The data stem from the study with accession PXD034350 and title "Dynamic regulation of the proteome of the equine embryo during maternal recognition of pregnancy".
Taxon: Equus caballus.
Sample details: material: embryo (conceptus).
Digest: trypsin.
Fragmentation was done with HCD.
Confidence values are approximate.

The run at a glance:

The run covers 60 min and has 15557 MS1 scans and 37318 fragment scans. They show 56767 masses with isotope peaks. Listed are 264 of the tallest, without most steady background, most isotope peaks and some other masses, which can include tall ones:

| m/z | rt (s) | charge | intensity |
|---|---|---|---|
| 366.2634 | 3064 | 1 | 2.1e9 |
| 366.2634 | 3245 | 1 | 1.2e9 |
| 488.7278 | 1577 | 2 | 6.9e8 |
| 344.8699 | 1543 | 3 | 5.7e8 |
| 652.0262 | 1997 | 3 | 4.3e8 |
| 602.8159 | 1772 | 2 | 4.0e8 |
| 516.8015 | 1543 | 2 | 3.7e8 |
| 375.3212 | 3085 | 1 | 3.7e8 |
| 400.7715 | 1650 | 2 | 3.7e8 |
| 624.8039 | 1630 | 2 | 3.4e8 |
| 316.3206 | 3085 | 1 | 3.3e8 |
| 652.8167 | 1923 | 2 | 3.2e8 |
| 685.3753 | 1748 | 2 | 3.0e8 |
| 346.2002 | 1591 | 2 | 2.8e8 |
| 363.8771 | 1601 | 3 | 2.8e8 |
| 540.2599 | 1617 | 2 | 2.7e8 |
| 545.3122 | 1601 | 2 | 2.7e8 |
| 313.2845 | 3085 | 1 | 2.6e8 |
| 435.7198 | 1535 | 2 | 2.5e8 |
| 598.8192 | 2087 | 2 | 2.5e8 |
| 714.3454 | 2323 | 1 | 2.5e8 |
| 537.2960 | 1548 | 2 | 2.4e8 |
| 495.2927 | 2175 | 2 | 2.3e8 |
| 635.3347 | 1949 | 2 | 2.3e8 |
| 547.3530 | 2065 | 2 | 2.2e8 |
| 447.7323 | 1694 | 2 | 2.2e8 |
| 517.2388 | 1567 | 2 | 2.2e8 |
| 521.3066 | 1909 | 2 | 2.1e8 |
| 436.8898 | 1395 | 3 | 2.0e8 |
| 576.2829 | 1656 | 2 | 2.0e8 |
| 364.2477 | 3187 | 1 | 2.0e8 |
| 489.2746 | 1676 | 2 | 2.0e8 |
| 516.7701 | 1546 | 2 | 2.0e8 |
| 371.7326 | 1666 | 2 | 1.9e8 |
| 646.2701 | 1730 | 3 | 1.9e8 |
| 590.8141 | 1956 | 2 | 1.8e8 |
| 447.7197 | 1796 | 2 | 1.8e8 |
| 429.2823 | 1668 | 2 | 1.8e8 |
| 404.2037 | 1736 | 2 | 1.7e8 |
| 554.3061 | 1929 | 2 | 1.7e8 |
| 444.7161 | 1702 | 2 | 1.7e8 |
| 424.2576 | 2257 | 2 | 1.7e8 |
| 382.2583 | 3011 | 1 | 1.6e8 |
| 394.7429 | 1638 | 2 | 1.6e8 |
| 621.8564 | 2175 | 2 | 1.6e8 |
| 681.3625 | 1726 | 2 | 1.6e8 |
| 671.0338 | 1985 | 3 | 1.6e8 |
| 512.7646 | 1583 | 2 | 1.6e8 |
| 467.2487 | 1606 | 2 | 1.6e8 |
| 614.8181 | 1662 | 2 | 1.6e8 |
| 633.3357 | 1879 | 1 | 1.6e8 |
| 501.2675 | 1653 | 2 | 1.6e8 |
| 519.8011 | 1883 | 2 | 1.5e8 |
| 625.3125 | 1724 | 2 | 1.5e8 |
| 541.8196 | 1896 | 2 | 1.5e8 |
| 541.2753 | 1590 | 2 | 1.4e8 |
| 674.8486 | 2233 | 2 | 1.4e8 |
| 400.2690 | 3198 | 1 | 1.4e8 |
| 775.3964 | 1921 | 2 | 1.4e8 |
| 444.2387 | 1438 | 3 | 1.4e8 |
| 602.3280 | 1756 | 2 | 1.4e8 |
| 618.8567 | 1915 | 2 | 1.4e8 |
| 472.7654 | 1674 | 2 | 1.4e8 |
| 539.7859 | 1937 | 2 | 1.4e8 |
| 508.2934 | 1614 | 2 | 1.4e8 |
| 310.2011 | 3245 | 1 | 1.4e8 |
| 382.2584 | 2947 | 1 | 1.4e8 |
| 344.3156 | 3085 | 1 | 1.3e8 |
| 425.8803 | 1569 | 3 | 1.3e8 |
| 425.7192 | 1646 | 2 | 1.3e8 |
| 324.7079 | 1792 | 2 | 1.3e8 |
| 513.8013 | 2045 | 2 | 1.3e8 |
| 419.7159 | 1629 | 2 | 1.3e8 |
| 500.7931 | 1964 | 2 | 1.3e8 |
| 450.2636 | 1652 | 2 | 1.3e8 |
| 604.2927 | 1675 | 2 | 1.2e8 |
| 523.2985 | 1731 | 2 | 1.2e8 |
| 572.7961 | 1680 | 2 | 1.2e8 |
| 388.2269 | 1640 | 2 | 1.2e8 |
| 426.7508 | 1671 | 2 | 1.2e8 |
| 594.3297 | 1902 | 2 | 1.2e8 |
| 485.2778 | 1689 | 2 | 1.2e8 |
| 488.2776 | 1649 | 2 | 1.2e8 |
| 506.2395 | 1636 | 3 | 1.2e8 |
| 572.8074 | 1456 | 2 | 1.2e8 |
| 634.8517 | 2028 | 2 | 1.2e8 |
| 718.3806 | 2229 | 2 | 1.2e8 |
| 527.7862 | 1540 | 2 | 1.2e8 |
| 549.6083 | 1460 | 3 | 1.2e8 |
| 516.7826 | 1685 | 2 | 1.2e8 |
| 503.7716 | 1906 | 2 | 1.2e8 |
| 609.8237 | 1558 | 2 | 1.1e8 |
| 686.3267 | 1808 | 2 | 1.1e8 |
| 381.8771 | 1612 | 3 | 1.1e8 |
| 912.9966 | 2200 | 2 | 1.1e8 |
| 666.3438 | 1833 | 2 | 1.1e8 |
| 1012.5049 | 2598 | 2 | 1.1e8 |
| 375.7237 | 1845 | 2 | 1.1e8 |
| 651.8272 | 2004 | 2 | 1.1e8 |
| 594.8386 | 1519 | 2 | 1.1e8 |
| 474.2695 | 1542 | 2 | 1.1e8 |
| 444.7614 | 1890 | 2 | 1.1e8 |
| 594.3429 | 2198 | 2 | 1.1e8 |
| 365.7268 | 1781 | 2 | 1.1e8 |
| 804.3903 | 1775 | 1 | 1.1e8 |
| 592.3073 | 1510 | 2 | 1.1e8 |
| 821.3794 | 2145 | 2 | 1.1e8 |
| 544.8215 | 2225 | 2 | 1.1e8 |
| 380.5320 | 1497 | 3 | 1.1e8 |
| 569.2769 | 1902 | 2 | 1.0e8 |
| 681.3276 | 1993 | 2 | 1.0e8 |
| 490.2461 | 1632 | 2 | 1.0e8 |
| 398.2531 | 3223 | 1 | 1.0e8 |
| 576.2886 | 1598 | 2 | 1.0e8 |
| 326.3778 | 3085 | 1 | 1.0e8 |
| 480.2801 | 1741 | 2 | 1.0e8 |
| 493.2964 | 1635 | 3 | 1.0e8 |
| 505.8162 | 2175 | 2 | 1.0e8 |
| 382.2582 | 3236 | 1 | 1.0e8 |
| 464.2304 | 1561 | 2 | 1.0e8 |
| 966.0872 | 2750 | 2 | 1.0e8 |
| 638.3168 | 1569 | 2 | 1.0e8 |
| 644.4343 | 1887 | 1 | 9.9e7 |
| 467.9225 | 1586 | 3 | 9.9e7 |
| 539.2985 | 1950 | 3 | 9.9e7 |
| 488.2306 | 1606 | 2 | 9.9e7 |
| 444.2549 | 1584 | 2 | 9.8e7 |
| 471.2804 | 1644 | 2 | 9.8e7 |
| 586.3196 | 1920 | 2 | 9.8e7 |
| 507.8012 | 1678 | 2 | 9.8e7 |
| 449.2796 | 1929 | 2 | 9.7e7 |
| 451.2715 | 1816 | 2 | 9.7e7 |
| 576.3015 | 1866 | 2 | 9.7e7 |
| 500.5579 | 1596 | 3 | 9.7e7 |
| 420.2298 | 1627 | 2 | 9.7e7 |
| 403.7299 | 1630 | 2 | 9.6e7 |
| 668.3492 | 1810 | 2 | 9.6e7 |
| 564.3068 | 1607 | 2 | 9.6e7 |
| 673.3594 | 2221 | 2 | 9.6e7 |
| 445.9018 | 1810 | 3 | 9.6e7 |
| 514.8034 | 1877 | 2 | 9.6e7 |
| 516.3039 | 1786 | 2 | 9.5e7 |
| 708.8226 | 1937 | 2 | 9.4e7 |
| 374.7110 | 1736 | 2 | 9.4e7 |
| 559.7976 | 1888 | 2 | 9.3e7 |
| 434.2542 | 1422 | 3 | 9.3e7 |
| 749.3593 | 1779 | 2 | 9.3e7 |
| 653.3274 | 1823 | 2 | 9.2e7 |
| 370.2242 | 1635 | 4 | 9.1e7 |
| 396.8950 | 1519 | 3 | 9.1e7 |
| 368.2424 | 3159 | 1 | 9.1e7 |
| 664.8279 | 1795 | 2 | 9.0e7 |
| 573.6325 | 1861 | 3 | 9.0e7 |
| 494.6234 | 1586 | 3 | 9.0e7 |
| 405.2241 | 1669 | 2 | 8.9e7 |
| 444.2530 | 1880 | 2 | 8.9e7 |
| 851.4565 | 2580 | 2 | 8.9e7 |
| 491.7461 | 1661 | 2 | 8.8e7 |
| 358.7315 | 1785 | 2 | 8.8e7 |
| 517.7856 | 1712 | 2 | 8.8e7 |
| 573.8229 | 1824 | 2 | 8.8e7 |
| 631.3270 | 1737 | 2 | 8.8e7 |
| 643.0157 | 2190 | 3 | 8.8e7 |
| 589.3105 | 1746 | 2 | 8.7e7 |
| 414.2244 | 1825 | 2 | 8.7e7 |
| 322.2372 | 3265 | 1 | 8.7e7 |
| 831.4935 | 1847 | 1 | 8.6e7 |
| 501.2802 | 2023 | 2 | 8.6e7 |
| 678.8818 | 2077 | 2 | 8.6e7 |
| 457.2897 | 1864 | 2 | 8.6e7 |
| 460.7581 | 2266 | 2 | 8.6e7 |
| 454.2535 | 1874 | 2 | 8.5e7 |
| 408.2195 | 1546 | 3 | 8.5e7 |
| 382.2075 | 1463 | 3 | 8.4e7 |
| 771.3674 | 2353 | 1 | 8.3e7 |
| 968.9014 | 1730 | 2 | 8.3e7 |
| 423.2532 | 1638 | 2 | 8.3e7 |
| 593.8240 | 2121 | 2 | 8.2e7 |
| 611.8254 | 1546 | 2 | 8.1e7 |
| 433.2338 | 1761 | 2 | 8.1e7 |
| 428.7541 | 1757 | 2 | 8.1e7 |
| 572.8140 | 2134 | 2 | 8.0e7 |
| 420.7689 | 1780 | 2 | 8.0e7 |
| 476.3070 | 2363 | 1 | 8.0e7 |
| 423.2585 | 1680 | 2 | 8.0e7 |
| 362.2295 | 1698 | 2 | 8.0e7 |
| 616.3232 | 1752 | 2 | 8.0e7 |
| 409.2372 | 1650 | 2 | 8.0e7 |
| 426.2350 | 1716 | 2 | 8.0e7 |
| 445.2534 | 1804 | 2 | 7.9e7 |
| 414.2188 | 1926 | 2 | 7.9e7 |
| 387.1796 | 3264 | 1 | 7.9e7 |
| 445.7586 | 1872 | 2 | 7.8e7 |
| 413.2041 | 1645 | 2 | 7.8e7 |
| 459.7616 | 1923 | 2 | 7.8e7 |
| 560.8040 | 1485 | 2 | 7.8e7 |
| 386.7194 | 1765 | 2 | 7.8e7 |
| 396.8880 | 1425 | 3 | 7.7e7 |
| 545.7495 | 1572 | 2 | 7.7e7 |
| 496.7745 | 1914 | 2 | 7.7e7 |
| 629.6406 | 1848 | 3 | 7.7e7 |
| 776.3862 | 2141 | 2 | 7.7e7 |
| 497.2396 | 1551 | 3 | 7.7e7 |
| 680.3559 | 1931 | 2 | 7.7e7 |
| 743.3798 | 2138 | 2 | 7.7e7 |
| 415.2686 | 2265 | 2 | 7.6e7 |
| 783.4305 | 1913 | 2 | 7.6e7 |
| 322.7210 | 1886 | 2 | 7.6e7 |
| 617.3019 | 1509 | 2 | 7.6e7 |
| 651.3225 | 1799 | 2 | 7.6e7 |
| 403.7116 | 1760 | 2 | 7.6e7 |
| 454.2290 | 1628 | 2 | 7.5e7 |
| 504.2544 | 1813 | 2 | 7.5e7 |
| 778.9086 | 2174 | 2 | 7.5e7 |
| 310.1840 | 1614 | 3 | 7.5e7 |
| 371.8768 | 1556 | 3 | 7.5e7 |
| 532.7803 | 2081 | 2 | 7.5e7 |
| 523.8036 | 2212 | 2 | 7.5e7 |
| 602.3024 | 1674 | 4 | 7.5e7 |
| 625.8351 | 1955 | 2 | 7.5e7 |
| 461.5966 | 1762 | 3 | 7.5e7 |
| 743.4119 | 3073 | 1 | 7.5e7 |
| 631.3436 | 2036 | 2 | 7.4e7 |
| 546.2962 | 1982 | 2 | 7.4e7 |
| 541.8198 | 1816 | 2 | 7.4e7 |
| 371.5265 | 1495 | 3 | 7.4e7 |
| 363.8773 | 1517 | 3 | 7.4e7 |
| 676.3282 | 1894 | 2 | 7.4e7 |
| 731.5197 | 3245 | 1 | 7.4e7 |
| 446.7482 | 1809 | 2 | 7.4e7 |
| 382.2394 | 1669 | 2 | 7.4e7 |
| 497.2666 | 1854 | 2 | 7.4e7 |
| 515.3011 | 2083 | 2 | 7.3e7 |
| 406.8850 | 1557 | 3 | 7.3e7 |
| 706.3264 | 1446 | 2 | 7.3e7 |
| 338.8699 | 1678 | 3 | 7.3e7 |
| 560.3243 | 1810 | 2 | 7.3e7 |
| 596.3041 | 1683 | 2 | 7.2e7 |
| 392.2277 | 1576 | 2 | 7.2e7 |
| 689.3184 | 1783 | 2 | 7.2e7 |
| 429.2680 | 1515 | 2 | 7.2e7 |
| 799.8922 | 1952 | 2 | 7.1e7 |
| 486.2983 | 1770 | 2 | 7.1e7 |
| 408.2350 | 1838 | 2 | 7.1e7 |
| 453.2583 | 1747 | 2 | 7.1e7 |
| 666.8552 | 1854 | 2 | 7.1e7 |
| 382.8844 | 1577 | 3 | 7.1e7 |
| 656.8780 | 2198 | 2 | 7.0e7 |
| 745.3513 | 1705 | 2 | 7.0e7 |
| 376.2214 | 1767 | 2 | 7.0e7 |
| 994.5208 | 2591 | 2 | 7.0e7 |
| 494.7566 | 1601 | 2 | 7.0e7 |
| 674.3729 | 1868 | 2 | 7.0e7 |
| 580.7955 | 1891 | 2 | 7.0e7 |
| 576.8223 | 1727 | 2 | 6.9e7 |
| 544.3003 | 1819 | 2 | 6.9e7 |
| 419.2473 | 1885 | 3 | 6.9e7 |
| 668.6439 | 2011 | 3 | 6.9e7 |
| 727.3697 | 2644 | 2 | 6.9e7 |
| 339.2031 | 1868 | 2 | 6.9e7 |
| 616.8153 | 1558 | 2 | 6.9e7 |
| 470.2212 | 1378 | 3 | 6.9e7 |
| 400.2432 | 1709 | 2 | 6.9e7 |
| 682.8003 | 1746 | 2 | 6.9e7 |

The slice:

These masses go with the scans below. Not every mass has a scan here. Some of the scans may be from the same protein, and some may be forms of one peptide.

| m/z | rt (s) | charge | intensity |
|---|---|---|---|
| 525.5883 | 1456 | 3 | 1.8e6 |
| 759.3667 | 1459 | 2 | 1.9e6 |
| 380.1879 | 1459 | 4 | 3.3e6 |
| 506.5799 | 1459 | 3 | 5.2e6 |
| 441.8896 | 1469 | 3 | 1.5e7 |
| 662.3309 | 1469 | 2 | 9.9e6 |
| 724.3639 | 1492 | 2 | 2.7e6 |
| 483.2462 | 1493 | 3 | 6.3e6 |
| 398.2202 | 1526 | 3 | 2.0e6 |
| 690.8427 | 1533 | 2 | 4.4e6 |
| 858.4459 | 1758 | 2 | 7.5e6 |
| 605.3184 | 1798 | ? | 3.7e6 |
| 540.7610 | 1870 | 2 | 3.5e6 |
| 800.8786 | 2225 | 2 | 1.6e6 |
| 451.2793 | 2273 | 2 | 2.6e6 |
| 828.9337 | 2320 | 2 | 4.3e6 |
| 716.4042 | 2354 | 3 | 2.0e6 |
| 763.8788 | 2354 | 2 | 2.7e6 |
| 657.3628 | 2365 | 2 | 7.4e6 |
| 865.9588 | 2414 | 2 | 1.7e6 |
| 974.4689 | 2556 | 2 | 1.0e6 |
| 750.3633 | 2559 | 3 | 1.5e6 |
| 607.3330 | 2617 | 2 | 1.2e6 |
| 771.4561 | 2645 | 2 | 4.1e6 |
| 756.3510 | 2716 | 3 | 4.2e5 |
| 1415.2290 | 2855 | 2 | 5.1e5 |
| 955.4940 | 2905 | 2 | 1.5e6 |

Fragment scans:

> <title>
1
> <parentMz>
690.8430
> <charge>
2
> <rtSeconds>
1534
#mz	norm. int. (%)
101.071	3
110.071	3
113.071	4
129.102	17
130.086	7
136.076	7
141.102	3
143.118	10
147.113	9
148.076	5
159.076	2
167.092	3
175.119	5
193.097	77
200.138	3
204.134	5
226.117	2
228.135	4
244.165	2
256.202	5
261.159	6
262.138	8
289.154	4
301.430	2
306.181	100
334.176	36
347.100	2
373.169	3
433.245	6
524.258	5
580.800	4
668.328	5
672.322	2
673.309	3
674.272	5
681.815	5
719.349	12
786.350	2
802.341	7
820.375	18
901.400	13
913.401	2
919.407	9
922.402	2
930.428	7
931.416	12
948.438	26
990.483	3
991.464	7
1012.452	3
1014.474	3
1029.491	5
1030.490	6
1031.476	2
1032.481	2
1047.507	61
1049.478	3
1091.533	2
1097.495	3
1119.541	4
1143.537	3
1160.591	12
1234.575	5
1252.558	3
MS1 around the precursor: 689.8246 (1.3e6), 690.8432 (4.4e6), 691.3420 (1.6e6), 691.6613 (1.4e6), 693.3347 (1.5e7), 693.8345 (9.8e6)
Candidate: [Carbamidomethyl]-YLVQTGRDEDK, moderate, 70%; else anything else, very weak, 30%
Ion assignments: 147.113 is y1; 262.138 is y2; 820.375 is y7; 948.438 is y8; 1047.507 is y9; 524.258 is y9^2; 1160.591 is y10; 580.800 is y10^2; 334.176 is b2; 433.245 is b3; 1119.541 is b9; 1234.575 is b10; 129.102 is y1-18; 130.086 is y1-17; 373.169 is y3-18; 930.428 is y8-18; 931.416 is y8-17; 1029.491 is y9-18; 1030.490 is y9-17; 193.097 is a1; 306.181 is a2; 159.076 is TG internal; 200.138 is VQ-28 internal; 228.135 is VQ internal; 101.071 is immonium Q; 136.076 is immonium Y

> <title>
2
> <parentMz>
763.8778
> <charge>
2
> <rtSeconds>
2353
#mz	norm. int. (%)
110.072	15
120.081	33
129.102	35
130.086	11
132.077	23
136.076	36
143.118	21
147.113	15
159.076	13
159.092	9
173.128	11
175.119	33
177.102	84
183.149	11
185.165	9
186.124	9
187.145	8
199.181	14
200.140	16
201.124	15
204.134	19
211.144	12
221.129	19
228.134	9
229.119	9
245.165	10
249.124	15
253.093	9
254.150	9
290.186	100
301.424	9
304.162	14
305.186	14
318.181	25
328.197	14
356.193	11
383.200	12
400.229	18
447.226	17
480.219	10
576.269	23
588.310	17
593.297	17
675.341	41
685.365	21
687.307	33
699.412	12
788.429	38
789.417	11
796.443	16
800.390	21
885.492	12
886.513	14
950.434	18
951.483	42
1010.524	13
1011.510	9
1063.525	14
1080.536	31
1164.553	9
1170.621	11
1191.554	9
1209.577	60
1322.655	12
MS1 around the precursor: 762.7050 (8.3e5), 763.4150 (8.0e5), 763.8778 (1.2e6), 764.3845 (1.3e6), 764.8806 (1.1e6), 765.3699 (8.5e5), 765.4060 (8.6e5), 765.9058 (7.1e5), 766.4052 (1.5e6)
Candidate: [Carbamidomethyl]-FLEEYLSSTPQR, strong, 85%; else anything else, very weak, 15%
Ion assignments: 175.119 is y1; 400.229 is y3; 588.310 is y5; 675.341 is y6; 788.429 is y7; 951.483 is y8; 1080.536 is y9; 1209.577 is y10; 1322.655 is y11; 318.181 is b2; 447.226 is b3; 576.269 is b4; 383.200 is y3-17; 1063.525 is y9-17; 1191.554 is y10-18; 177.102 is a1; 290.186 is a2; 173.128 is LS-28 internal; 201.124 is LS internal; 120.081 is immonium F; 136.076 is immonium Y

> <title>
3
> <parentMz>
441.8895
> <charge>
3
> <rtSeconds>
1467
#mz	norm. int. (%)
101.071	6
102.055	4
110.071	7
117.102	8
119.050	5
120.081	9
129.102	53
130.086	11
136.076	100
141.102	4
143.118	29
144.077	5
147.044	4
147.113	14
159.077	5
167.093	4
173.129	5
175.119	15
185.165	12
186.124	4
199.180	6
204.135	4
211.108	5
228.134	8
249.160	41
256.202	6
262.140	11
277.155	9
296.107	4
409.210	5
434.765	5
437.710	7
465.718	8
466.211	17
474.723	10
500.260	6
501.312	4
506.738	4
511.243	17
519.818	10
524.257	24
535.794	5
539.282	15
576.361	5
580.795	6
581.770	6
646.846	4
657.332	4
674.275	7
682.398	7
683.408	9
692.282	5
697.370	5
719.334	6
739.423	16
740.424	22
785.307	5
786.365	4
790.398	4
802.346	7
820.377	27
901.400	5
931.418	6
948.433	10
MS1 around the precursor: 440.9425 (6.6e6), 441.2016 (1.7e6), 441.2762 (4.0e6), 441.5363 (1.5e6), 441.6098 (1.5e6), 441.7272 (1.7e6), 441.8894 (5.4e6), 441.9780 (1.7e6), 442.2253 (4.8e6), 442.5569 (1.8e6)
Candidate: YLVQTGRDEDK, very strong, 99%
Ion assignments: 147.113 is y1; 262.140 is y2; 719.334 is y6; 820.377 is y7; 948.433 is y8; 474.723 is y8^2; 524.257 is y9^2; 580.795 is y10^2; 277.155 is b2; 129.102 is y1-18; 130.086 is y1-17; 931.418 is y8-17; 465.718 is y8-18^2; 466.211 is y8-17^2; 249.160 is a2; 159.077 is TG internal; 228.134 is VQ internal; 101.071 is immonium Q; 102.055 is immonium E; 136.076 is immonium Y

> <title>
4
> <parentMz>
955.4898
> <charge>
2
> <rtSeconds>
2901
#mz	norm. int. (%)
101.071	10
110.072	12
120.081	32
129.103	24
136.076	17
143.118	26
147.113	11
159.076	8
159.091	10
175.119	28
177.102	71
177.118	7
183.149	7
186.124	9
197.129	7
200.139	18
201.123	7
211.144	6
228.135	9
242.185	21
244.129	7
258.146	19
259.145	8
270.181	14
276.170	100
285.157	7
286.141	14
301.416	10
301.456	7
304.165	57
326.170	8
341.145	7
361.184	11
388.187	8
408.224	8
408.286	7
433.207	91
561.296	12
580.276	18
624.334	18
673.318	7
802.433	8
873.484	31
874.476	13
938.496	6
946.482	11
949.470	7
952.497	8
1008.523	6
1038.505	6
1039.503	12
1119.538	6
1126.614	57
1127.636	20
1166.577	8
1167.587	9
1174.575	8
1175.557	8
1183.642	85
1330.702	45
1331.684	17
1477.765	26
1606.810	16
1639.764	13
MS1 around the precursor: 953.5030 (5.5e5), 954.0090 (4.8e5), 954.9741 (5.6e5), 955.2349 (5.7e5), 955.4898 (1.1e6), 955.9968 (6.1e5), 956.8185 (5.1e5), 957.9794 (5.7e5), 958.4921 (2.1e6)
Candidate: [Carbamidomethyl]-FVEFFGPGVAQLSIADR, moderate, 70%; else anything else, very weak, 30%
Ion assignments: 175.119 is y1; 361.184 is y3; 561.296 is y5; 802.433 is y7; 873.484 is y8; 1126.614 is y11; 1183.642 is y12; 1330.702 is y13; 1477.765 is y14; 1606.810 is y15; 304.165 is b2; 433.207 is b3; 580.276 is b4; 1331.684 is b12-18; 177.102 is a1; 276.170 is a2; 946.482 is precursor-18^2; 201.123 is LS internal; 228.135 is GVA internal; 101.071 is immonium Q; 120.081 is immonium F

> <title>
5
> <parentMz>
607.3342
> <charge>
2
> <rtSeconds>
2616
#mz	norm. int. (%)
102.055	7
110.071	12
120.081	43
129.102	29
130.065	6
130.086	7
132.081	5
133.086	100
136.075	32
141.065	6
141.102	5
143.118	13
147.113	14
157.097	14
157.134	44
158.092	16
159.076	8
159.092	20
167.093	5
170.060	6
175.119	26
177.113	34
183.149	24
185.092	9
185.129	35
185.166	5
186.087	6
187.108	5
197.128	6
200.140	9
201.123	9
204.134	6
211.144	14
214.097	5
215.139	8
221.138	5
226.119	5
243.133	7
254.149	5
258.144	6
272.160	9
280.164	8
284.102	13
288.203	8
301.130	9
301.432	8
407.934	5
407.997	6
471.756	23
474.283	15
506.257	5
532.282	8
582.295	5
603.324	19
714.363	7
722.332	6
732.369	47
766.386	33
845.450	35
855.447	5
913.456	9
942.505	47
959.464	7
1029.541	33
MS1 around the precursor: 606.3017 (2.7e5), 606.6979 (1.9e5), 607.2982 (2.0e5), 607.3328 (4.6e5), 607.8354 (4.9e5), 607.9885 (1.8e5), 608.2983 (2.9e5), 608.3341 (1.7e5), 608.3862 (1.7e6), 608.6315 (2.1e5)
Candidate: ALSPLEEWLR, very strong, 99%
Ion assignments: 175.119 is y1; 288.203 is y2; 474.283 is y3; 603.324 is y4; 732.369 is y5; 845.450 is y6; 942.505 is y7; 471.756 is y7^2; 1029.541 is y8; 185.129 is b2; 272.160 is b3; 158.092 is y1-17; 714.363 is y5-18; 254.149 is b3-18; 157.134 is a2; 102.055 is immonium E; 159.092 is immonium W

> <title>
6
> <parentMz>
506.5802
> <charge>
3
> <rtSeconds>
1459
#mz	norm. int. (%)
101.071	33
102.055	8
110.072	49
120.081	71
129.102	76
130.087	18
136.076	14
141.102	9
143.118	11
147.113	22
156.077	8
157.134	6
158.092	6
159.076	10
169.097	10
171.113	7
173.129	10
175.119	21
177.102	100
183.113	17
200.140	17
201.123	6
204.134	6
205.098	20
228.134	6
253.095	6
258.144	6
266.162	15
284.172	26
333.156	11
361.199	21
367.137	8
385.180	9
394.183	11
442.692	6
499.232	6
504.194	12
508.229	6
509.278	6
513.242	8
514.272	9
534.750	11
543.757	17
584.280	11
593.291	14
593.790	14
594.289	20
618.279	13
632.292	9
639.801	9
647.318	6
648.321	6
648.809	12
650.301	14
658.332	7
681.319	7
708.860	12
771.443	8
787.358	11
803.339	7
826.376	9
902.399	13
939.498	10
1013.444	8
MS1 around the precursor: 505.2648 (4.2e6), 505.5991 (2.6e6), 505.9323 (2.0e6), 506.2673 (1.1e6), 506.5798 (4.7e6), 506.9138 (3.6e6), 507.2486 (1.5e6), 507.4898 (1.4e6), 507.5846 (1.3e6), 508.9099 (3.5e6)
Candidate: GFQVALDHHNDHK, very strong, 99%
Ion assignments: 147.113 is y1; 284.172 is y2; 513.242 is y4; 650.301 is y5; 787.358 is y6; 394.183 is y6^2; 543.757 is y9^2; 593.291 is y10^2; 205.098 is b2; 333.156 is b3; 129.102 is y1-18; 130.087 is y1-17; 266.162 is y2-18; 632.292 is y5-18; 385.180 is y6-18^2; 442.692 is y7-18^2; 499.232 is y8-18^2; 534.750 is y9-18^2; 648.321 is y11-18^2; 648.809 is y11-17^2; 177.102 is a2; 143.118 is VA-28 internal; 171.113 is VA internal; 200.140 is QV-28 internal; 228.134 is QV internal; 253.095 is DH internal; 367.137 is HND internal; 504.194 is DHHN internal; 101.071 is immonium Q; 110.072 is immonium H; 120.081 is immonium F; 593.790 is y10^2 M+1; 594.289 is y10^2 M+2

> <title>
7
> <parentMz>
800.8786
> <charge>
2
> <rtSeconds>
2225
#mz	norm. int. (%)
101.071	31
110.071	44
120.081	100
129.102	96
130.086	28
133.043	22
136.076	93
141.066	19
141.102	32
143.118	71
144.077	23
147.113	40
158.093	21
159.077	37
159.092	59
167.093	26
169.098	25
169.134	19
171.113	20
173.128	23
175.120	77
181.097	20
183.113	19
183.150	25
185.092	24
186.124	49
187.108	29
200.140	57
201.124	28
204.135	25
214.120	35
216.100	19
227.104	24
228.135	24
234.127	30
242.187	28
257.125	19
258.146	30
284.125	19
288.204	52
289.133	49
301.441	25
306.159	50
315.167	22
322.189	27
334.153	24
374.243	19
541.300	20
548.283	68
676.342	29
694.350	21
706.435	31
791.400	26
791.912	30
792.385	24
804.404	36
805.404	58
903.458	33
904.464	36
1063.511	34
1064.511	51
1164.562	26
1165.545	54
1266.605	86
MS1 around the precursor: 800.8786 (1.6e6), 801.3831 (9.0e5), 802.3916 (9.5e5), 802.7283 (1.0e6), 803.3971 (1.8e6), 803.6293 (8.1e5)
Candidate: WFTTC[Carbamidomethyl]VQQPEFR as its M+2 isotope, very strong, 99%
Ion assignments: 175.120 is y1; 322.189 is y2; 548.283 is y4; 676.342 is y5; 804.404 is y6; 903.458 is y7; 1063.511 is y8; 1164.562 is y9; 334.153 is b2; 158.093 is y1-17; 306.159 is a2; 101.071 is immonium Q; 120.081 is immonium F; 133.043 is immonium C(cam); 159.092 is immonium W; 805.404 is y6 M+1; 904.464 is y7 M+1; 1064.511 is y8 M+1

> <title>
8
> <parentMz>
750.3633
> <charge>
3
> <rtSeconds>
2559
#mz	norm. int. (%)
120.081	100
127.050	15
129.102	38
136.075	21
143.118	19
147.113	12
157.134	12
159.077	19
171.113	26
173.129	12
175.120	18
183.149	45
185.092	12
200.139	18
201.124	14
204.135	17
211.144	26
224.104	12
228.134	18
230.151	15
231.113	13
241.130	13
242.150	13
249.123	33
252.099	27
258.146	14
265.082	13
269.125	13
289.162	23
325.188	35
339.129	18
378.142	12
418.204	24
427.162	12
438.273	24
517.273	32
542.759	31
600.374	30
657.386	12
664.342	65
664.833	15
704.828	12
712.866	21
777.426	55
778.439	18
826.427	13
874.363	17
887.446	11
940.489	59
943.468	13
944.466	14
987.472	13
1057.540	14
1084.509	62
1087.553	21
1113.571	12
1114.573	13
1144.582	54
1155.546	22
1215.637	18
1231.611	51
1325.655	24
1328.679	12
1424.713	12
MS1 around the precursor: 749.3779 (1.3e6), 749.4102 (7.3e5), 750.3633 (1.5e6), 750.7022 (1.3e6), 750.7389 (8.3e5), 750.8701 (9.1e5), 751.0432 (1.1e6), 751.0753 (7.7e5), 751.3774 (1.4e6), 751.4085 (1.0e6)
Candidate: unassigned

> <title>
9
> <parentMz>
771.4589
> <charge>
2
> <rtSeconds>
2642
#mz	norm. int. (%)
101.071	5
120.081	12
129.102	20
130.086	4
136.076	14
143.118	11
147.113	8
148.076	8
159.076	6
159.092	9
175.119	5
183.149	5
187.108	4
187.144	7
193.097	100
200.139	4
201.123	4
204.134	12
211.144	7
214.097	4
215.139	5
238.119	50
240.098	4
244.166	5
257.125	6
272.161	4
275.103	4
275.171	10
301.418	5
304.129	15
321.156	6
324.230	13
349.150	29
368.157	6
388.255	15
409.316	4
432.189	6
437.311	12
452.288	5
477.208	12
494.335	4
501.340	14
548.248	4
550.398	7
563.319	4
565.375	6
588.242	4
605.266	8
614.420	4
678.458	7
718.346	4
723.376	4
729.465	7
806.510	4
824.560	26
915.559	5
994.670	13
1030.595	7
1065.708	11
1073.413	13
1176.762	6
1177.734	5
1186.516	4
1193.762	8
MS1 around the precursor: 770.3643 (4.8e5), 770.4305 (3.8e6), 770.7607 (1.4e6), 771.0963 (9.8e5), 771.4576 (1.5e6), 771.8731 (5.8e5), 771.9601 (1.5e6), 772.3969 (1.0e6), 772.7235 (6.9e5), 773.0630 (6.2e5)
Candidate: [Carbamidomethyl]-YQQAGLPLIILAGK, moderate, 75%; else anything else, very weak, 25%
Ion assignments: 147.113 is y1; 204.134 is y2; 275.171 is y3; 388.255 is y4; 501.340 is y5; 614.420 is y6; 824.560 is y8; 994.670 is y10; 1065.708 is y11; 1193.762 is y12; 349.150 is b2; 477.208 is b3; 548.248 is b4; 605.266 is b5; 718.346 is b6; 129.102 is y1-18; 130.086 is y1-17; 187.108 is y2-17; 588.242 is b5-17; 193.097 is a1; 321.156 is a2; 183.149 is LP-28 internal; 211.144 is LP internal; 257.125 is QQ internal; 324.230 is LPL internal; 437.311 is LPLI internal; 550.398 is PLIIL internal; 101.071 is immonium Q; 136.076 is immonium Y

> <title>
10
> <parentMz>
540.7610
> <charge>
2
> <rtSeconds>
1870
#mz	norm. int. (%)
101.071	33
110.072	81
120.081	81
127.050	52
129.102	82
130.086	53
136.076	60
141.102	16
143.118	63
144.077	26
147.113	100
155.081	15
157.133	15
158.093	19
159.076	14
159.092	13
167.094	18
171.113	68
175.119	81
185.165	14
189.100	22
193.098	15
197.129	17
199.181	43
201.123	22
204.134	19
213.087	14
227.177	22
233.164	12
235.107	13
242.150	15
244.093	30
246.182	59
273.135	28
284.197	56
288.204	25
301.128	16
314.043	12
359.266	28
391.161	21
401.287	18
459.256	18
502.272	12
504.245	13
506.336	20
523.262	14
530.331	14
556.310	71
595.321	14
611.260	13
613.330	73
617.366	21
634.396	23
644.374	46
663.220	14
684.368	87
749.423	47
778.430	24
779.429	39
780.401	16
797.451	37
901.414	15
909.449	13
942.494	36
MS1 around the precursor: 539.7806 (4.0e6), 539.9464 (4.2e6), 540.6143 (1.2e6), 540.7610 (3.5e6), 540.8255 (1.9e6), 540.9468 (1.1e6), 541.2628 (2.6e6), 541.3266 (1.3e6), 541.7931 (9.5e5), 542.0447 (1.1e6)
Candidate: [Carbamidomethyl]-NC[Carbamidomethyl]DQFLVK, strong, 90%
Ion assignments: 147.113 is y1; 246.182 is y2; 359.266 is y3; 506.336 is y4; 634.396 is y5; 749.423 is y6; 909.449 is y7; 129.102 is y1-18; 130.086 is y1-17; 617.366 is y5-17; 144.077 is a1; 391.161 is DQF internal; 504.245 is DQFL internal; 101.071 is immonium Q; 120.081 is immonium F

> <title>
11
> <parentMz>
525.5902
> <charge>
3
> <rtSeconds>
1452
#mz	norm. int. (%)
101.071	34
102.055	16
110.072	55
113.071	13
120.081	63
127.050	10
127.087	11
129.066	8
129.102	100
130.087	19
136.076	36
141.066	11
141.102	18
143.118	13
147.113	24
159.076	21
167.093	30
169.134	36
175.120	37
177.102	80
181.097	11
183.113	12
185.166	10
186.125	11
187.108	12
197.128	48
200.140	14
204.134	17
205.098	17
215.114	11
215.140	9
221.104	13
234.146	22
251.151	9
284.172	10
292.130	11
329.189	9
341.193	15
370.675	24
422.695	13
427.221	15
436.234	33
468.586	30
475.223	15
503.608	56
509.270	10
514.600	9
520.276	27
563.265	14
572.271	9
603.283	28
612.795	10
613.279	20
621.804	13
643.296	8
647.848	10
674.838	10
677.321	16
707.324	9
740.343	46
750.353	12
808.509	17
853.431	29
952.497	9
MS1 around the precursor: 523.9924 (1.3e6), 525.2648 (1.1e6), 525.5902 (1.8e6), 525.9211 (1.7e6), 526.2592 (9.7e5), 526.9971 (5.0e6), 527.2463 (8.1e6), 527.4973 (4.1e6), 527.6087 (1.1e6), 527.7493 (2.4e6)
Candidate: GFQVALDHHNDH[Carbamidomethyl]K, weak, 45%; else GFQVALDHH[Carbamidomethyl]NDHK, very weak, 20%; else GFQVALDHHND[Carbamidomethyl]HK, very weak, 10%; else anything else, very weak, 25%
Ion assignments for the first candidate: 147.113 is y1; 341.193 is y2; 707.324 is y5; 422.695 is y6^2; 572.271 is y9^2; 621.804 is y10^2; 205.098 is b2; 129.102 is y1-18; 130.087 is y1-17; 563.265 is y9-18^2; 612.795 is y10-18^2; 677.321 is y11-17^2; 177.102 is a2; 101.071 is immonium Q; 110.072 is immonium H; 120.081 is immonium F

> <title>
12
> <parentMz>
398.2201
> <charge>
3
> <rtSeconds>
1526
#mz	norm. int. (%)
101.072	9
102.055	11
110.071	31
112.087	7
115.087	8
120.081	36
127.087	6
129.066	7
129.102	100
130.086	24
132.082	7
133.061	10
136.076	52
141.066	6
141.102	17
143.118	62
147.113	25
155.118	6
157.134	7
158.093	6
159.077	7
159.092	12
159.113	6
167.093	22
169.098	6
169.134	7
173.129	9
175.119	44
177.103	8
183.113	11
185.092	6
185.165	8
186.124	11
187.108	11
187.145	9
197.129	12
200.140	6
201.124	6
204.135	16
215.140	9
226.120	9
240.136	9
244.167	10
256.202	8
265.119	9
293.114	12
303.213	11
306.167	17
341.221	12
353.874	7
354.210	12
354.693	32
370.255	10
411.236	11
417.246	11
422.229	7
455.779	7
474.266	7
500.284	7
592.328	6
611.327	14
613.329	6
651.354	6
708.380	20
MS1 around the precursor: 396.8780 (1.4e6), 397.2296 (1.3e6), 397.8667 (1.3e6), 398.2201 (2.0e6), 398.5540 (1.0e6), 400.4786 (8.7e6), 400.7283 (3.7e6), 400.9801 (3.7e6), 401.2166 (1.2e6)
Candidate: DQKLPH[Carbamidomethyl]LER, weak, 55%; else DQKLPHLE[Carbamidomethyl]R, very weak, 20%; else anything else, very weak, 25%
Ion assignments for the first candidate: 175.119 is y1; 417.246 is y3; 611.327 is y4; 306.167 is y4^2; 708.380 is y5; 354.693 is y5^2; 411.236 is y6^2; 158.093 is y1-17; 101.072 is immonium Q; 102.055 is immonium E; 110.071 is immonium H; 112.087 is immonium R-17

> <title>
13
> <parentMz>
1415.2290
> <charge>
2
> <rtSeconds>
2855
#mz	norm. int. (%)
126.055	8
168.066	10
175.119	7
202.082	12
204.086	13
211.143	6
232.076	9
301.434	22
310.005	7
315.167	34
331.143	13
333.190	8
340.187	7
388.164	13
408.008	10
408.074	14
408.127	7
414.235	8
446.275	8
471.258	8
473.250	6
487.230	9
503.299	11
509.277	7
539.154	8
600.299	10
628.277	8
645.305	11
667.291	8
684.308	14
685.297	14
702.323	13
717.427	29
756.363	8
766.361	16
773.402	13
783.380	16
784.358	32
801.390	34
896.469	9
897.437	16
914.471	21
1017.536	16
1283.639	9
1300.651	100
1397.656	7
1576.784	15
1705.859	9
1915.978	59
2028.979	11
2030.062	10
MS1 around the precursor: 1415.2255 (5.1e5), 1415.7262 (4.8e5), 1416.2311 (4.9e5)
Candidate: not identified

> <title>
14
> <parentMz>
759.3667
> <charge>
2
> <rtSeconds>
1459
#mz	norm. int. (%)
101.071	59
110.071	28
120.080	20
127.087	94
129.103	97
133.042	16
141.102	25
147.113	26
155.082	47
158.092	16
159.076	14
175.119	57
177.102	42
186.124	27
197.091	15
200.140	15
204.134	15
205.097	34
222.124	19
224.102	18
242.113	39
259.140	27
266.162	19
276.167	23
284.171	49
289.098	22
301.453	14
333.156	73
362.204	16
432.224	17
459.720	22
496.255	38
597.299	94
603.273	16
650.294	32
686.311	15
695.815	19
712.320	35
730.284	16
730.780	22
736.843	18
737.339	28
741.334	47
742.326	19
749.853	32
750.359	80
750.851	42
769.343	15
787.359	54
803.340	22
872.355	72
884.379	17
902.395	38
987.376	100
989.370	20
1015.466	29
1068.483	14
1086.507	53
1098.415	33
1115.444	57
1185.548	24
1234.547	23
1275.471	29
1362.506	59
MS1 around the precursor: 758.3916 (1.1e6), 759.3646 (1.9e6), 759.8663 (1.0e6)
The same neutral mass as scan 6, at another charge and at about the same time. Shared peaks include scan 6's b2, b3, y1, y2, y5 and y6.
Candidate: GFQVALDHHNDHK, very strong, 99%
Ion assignments: 147.113 is y1; 284.171 is y2; 650.294 is y5; 787.359 is y6; 902.395 is y7; 1015.466 is y8; 1086.507 is y9; 205.097 is b2; 333.156 is b3; 432.224 is b4; 1234.547 is b11; 686.311 is b12^2; 129.103 is y1-18; 266.162 is y2-18; 769.343 is y6-18; 884.379 is y7-18; 1068.483 is y9-18; 177.102 is a2; 750.359 is precursor-18^2; 750.851 is precursor-17^2; 101.071 is immonium Q; 110.071 is immonium H; 120.080 is immonium F

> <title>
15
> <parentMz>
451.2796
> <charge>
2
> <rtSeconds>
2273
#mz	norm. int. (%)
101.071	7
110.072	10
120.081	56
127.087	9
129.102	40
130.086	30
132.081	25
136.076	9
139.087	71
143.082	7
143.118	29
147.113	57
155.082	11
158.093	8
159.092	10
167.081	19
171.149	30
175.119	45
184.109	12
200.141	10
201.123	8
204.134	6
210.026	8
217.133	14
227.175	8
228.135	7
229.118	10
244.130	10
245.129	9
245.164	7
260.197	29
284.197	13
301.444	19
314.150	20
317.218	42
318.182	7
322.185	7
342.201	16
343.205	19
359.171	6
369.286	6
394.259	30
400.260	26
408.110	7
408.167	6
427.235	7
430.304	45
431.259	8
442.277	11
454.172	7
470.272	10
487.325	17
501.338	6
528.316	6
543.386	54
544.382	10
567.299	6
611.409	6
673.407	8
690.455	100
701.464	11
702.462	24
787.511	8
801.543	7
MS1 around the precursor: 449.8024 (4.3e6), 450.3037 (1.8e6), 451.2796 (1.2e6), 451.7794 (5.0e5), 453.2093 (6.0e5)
Candidate: [Carbamidomethyl]-GPFLLGIK, strong, 90%
Ion assignments: 147.113 is y1; 260.197 is y2; 317.218 is y3; 430.304 is y4; 543.386 is y5; 690.455 is y6; 787.511 is y7; 394.259 is y7^2; 359.171 is b3; 129.102 is y1-18; 130.086 is y1-17; 184.109 is a2; 442.277 is precursor-18^2; 217.133 is PF-28 internal; 227.175 is LL internal; 245.129 is PF internal; 284.197 is LLG internal; 528.316 is PFLLG internal; 120.081 is immonium F

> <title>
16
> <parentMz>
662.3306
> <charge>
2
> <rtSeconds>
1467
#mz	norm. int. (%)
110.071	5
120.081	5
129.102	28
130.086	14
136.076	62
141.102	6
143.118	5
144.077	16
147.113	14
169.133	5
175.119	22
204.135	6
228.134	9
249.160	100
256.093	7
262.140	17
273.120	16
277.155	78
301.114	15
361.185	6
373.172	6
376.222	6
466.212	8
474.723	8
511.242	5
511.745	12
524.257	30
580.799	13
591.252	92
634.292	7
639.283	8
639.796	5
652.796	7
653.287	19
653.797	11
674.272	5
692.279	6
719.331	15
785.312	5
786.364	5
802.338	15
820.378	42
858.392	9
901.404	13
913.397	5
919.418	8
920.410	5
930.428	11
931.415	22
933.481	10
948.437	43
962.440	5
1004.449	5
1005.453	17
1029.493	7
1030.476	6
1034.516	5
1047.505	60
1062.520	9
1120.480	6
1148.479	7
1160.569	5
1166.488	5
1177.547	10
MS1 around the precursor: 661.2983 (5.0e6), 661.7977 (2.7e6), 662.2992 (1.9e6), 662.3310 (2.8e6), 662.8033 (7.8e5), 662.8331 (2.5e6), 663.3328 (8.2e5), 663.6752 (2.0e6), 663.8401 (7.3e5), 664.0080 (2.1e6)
Same neutral mass as scan 3, at another charge and at about the same time. Recurring here: scan 3's y1, y2, y6, y7, y8, y8^2, y9^2 and y10^2.
Candidate: YLVQTGRDEDK, very strong, 99%
Ion assignments: 147.113 is y1; 262.140 is y2; 719.331 is y6; 820.378 is y7; 948.437 is y8; 474.723 is y8^2; 1047.505 is y9; 524.257 is y9^2; 580.799 is y10^2; 277.155 is b2; 376.222 is b3; 933.481 is b8; 1062.520 is b9; 1177.547 is b10; 129.102 is y1-18; 130.086 is y1-17; 373.172 is y3-18; 930.428 is y8-18; 931.415 is y8-17; 466.212 is y8-17^2; 1029.493 is y9-18; 1030.476 is y9-17; 249.160 is a2; 228.134 is VQ internal; 136.076 is immonium Y

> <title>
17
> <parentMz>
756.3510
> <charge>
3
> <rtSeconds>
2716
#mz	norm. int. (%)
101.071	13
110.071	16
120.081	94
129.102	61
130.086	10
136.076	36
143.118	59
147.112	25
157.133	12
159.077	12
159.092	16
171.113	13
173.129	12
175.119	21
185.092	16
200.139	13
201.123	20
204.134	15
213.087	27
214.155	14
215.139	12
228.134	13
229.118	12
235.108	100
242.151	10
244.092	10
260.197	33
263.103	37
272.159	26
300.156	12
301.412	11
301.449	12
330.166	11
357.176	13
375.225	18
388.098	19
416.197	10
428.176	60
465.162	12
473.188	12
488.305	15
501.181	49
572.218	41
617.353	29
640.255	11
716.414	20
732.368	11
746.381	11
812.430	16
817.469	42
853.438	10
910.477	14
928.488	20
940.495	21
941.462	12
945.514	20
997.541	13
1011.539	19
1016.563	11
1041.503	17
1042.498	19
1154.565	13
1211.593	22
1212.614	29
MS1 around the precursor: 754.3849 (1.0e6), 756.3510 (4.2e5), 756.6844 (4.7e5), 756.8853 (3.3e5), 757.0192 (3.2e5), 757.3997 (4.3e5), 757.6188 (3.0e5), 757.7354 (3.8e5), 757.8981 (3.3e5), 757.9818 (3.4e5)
Candidate: DFSDPSQDPDFAQTVELDLK, very strong, 99%
Ion assignments: 147.112 is y1; 260.197 is y2; 375.225 is y3; 488.305 is y4; 617.353 is y5; 716.414 is y6; 817.469 is y7; 945.514 is y8; 1016.563 is y9; 263.103 is b2; 465.162 is b4; 129.102 is y1-18; 130.086 is y1-17; 928.488 is y8-17; 235.108 is a2; 330.166 is TVE internal; 428.176 is DPSQ internal; 640.255 is PSQDPD internal; 101.071 is immonium Q; 120.081 is immonium F

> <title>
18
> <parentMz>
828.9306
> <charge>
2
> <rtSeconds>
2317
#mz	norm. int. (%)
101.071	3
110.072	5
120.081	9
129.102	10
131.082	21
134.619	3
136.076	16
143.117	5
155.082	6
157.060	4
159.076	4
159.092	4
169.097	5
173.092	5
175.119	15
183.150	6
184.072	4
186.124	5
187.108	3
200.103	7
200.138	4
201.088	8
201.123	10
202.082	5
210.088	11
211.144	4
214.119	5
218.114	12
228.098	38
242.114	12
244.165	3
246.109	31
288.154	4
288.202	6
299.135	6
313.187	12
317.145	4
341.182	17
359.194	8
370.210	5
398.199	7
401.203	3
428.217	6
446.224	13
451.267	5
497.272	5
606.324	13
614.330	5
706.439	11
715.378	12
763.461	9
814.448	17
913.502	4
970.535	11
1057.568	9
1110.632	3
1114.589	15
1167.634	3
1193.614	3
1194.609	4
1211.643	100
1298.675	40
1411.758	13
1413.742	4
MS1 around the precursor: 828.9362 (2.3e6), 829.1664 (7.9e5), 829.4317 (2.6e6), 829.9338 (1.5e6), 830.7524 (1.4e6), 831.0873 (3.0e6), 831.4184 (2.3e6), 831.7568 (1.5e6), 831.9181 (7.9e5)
Candidate: [Carbamidomethyl]-TSLSPGSGVVTYYLR, strong, 85%; else anything else, very weak, 15%
Ion assignments: 175.119 is y1; 288.202 is y2; 451.267 is y3; 614.330 is y4; 715.378 is y5; 814.448 is y6; 970.535 is y8; 1057.568 is y9; 1114.589 is y10; 1211.643 is y11; 606.324 is y11^2; 1298.675 is y12; 1411.758 is y13; 159.076 is b1; 246.109 is b2; 359.194 is b3; 446.224 is b4; 1194.609 is y11-17; 228.098 is b2-18; 341.182 is b3-18; 428.217 is b4-18; 131.082 is a1; 218.114 is a2; 155.082 is PG internal; 184.072 is GSG-18 internal; 201.123 is SL internal; 202.082 is GSG internal; 242.114 is SPG internal; 288.154 is SLS internal; 299.135 is PGSG internal; 497.272 is PGSGVV internal; 136.076 is immonium Y

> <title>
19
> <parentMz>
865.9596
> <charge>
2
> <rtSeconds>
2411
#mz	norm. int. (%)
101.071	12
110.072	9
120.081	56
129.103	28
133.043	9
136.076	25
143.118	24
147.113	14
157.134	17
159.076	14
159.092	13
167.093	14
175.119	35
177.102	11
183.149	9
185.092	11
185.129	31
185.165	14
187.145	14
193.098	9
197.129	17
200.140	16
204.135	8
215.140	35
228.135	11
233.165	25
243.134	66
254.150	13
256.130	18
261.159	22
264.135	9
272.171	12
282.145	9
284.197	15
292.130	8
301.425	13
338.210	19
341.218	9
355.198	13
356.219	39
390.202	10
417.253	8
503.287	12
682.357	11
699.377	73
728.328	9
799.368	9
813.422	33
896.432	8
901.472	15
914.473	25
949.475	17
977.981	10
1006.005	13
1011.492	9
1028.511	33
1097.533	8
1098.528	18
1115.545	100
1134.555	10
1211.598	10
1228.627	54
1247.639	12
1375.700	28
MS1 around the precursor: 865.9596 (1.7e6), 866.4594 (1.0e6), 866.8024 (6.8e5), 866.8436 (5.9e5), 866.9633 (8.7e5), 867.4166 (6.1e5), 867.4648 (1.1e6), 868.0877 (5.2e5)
Candidate: ELLFLSNTNPGQLER, very strong, 99%
Ion assignments: 175.119 is y1; 699.377 is y6; 813.422 is y7; 914.473 is y8; 1028.511 is y9; 1115.545 is y10; 1228.627 is y11; 1375.700 is y12; 243.134 is b2; 356.219 is b3; 503.287 is b4; 682.357 is y6-17; 1011.492 is y9-17; 1097.533 is y10-18; 1098.528 is y10-17; 1211.598 is y11-17; 338.210 is b3-18; 901.472 is b8-17; 215.140 is a2; 233.165 is LF-28 internal; 261.159 is LF internal; 101.071 is immonium Q; 120.081 is immonium F

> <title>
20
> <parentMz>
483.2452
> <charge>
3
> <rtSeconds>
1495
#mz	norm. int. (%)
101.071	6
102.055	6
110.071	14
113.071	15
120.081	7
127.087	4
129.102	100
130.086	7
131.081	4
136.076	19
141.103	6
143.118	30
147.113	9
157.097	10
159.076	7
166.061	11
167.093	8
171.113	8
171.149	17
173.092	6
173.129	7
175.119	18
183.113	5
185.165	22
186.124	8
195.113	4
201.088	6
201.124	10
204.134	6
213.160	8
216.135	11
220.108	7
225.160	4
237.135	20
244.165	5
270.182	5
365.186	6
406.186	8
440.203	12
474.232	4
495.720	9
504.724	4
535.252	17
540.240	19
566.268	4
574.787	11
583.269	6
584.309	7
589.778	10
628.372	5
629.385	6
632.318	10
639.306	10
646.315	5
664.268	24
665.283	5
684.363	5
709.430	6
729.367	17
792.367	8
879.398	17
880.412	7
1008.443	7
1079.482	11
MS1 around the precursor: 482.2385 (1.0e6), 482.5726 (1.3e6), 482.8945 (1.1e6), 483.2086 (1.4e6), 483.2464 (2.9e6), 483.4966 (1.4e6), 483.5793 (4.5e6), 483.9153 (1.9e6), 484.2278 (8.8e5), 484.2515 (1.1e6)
Candidate: GVIVAESKEEAC[Carbamidomethyl]R, very strong, 99%
Ion assignments: 175.119 is y1; 406.186 is y3; 664.268 is y5; 792.367 is y6; 879.398 is y7; 440.203 is y7^2; 1008.443 is y8; 504.724 is y8^2; 1079.482 is y9; 540.240 is y9^2; 589.778 is y10^2; 646.315 is y11^2; 157.097 is b2; 270.182 is b3; 495.720 is y8-18^2; 129.102 is a2; 102.055 is immonium E

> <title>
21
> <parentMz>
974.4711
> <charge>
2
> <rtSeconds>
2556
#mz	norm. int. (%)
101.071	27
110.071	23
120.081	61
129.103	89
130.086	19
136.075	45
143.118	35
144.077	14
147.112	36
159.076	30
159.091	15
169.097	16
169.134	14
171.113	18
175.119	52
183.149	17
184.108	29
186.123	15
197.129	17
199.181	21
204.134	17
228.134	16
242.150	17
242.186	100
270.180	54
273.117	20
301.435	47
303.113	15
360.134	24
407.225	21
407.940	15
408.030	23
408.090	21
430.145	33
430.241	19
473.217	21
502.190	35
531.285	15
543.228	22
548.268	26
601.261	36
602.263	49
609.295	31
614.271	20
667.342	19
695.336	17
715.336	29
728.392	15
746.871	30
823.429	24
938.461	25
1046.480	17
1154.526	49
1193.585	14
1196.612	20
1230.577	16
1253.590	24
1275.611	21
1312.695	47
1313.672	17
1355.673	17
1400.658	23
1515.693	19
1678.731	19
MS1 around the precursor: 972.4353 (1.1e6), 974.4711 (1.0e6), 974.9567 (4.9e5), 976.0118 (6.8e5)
Candidate: [Carbamidomethyl]-VLYDFVTDDTISPYSR, moderate, 65%; else anything else, very weak, 35%
Ion assignments: 175.119 is y1; 609.295 is y5; 823.429 is y7; 938.461 is y8; 1154.526 is y10; 1253.590 is y11; 1400.658 is y12; 1515.693 is y13; 1678.731 is y14; 270.180 is b2; 548.268 is b4; 695.336 is b5; 129.103 is a1; 242.186 is a2; 667.342 is a5; 120.081 is immonium F; 136.075 is immonium Y

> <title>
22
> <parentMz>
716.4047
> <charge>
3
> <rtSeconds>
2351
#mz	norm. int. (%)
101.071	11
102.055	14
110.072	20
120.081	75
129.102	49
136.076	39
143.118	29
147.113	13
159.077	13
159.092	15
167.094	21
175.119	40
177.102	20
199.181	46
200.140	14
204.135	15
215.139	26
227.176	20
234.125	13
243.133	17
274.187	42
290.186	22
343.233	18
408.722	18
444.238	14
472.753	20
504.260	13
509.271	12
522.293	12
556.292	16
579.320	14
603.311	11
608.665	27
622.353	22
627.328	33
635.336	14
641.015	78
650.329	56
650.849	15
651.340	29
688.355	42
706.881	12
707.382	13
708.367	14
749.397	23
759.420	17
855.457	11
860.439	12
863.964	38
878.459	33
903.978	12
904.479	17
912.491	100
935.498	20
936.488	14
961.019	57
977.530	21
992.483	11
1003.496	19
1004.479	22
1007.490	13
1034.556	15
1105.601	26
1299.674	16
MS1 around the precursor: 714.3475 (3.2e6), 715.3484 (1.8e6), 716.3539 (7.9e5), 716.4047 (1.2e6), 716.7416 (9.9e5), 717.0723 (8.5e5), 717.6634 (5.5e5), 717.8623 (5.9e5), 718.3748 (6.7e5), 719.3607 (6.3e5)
Candidate: IIPPGSGIIH[Carbamidomethyl]QVNLEYLAR, moderate, 80%; else IIPPGSGIIHQVNLE[Carbamidomethyl]YLAR, very weak, 5%; else anything else, very weak, 15%
Ion assignments for the first candidate: 175.119 is y1; 522.293 is y4; 651.340 is y5; 878.459 is y7; 977.530 is y8; 1105.601 is y9; 1299.674 is y10; 706.881 is y11^2; 863.964 is y15^2; 912.491 is y16^2; 608.665 is y16^3; 961.019 is y17^2; 641.015 is y17^3; 227.176 is b2; 622.353 is b7; 855.457 is y15-17^2; 903.978 is y16-17^2; 199.181 is a2; 509.271 is PPGSGI internal; 101.071 is immonium Q; 102.055 is immonium E; 110.072 is immonium H; 136.076 is immonium Y; 707.382 is y11^2 M+1; 904.479 is y16-17^2 M+1

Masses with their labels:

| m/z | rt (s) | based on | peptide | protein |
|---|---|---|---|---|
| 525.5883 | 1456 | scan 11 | GFQVALDHHNDH[Carbamidomethyl]K (only a guess) | ACO1, if the peptide is right |
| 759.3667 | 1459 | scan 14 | GFQVALDHHNDHK | ACO1 |
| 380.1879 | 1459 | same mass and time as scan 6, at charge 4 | GFQVALDHHNDHK | ACO1 |
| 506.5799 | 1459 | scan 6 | GFQVALDHHNDHK | ACO1 |
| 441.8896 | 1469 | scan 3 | YLVQTGRDEDK | ACO1 |
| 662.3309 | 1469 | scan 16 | YLVQTGRDEDK | ACO1 |
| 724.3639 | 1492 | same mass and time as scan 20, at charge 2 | GVIVAESKEEAC[Carbamidomethyl]R | GART |
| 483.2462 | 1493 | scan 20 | GVIVAESKEEAC[Carbamidomethyl]R | GART |
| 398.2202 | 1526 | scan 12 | DQKLPH[Carbamidomethyl]LER (uncertain) | GART, if the peptide is right |
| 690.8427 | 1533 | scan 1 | [Carbamidomethyl]-YLVQTGRDEDK (uncertain) | ACO1, if the peptide is right |
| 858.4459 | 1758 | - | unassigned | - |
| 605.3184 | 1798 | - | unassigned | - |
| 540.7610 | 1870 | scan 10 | [Carbamidomethyl]-NC[Carbamidomethyl]DQFLVK | ACO1 |
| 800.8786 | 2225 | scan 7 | WFTTC[Carbamidomethyl]VQQPEFR as its M+2 isotope | VARS1 |
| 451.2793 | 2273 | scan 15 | [Carbamidomethyl]-GPFLLGIK | ACO1 |
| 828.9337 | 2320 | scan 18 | [Carbamidomethyl]-TSLSPGSGVVTYYLR | ACO1 |
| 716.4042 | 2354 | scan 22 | IIPPGSGIIH[Carbamidomethyl]QVNLEYLAR (site uncertain) | ACO1 |
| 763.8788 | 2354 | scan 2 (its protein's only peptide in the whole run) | [Carbamidomethyl]-FLEEYLSSTPQR | DAD1 (rests on one peptide) |
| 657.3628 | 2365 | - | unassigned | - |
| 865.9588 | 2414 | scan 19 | ELLFLSNTNPGQLER | DAP3 |
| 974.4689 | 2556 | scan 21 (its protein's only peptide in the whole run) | [Carbamidomethyl]-VLYDFVTDDTISPYSR (uncertain) | DEGS1, if the peptide is right (rests on one peptide) |
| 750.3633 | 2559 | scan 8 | unassigned | - |
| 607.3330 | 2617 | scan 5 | ALSPLEEWLR | VARS1 |
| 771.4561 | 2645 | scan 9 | [Carbamidomethyl]-YQQAGLPLIILAGK (uncertain) | ACO1, if the peptide is right |
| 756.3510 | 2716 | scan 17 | DFSDPSQDPDFAQTVELDLK | ACO1 |
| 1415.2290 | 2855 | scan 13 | unassigned | - |
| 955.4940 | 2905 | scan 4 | [Carbamidomethyl]-FVEFFGPGVAQLSIADR (uncertain) | ACO1, if the peptide is right |

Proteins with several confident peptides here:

- Scans 3, 6, 10, 14, 15, 16, 17, 18 and 22: 7 peptides of Cytoplasmic aconitate hydratase (ACO1, A0A9L0STE1). These scans cover residues 166-173, 286-304, 436-446, 462-481, 518-530, 586-600 and 903-910 of its 1006 residues. Scans 1, 4, 9 and 11 may belong here too.
- Scans 5 and 7: 2 peptides of Valine--tRNA ligase (VARS1, F6UXK2). These scans cover residues 138-147 and 190-201 of its 1265 residues.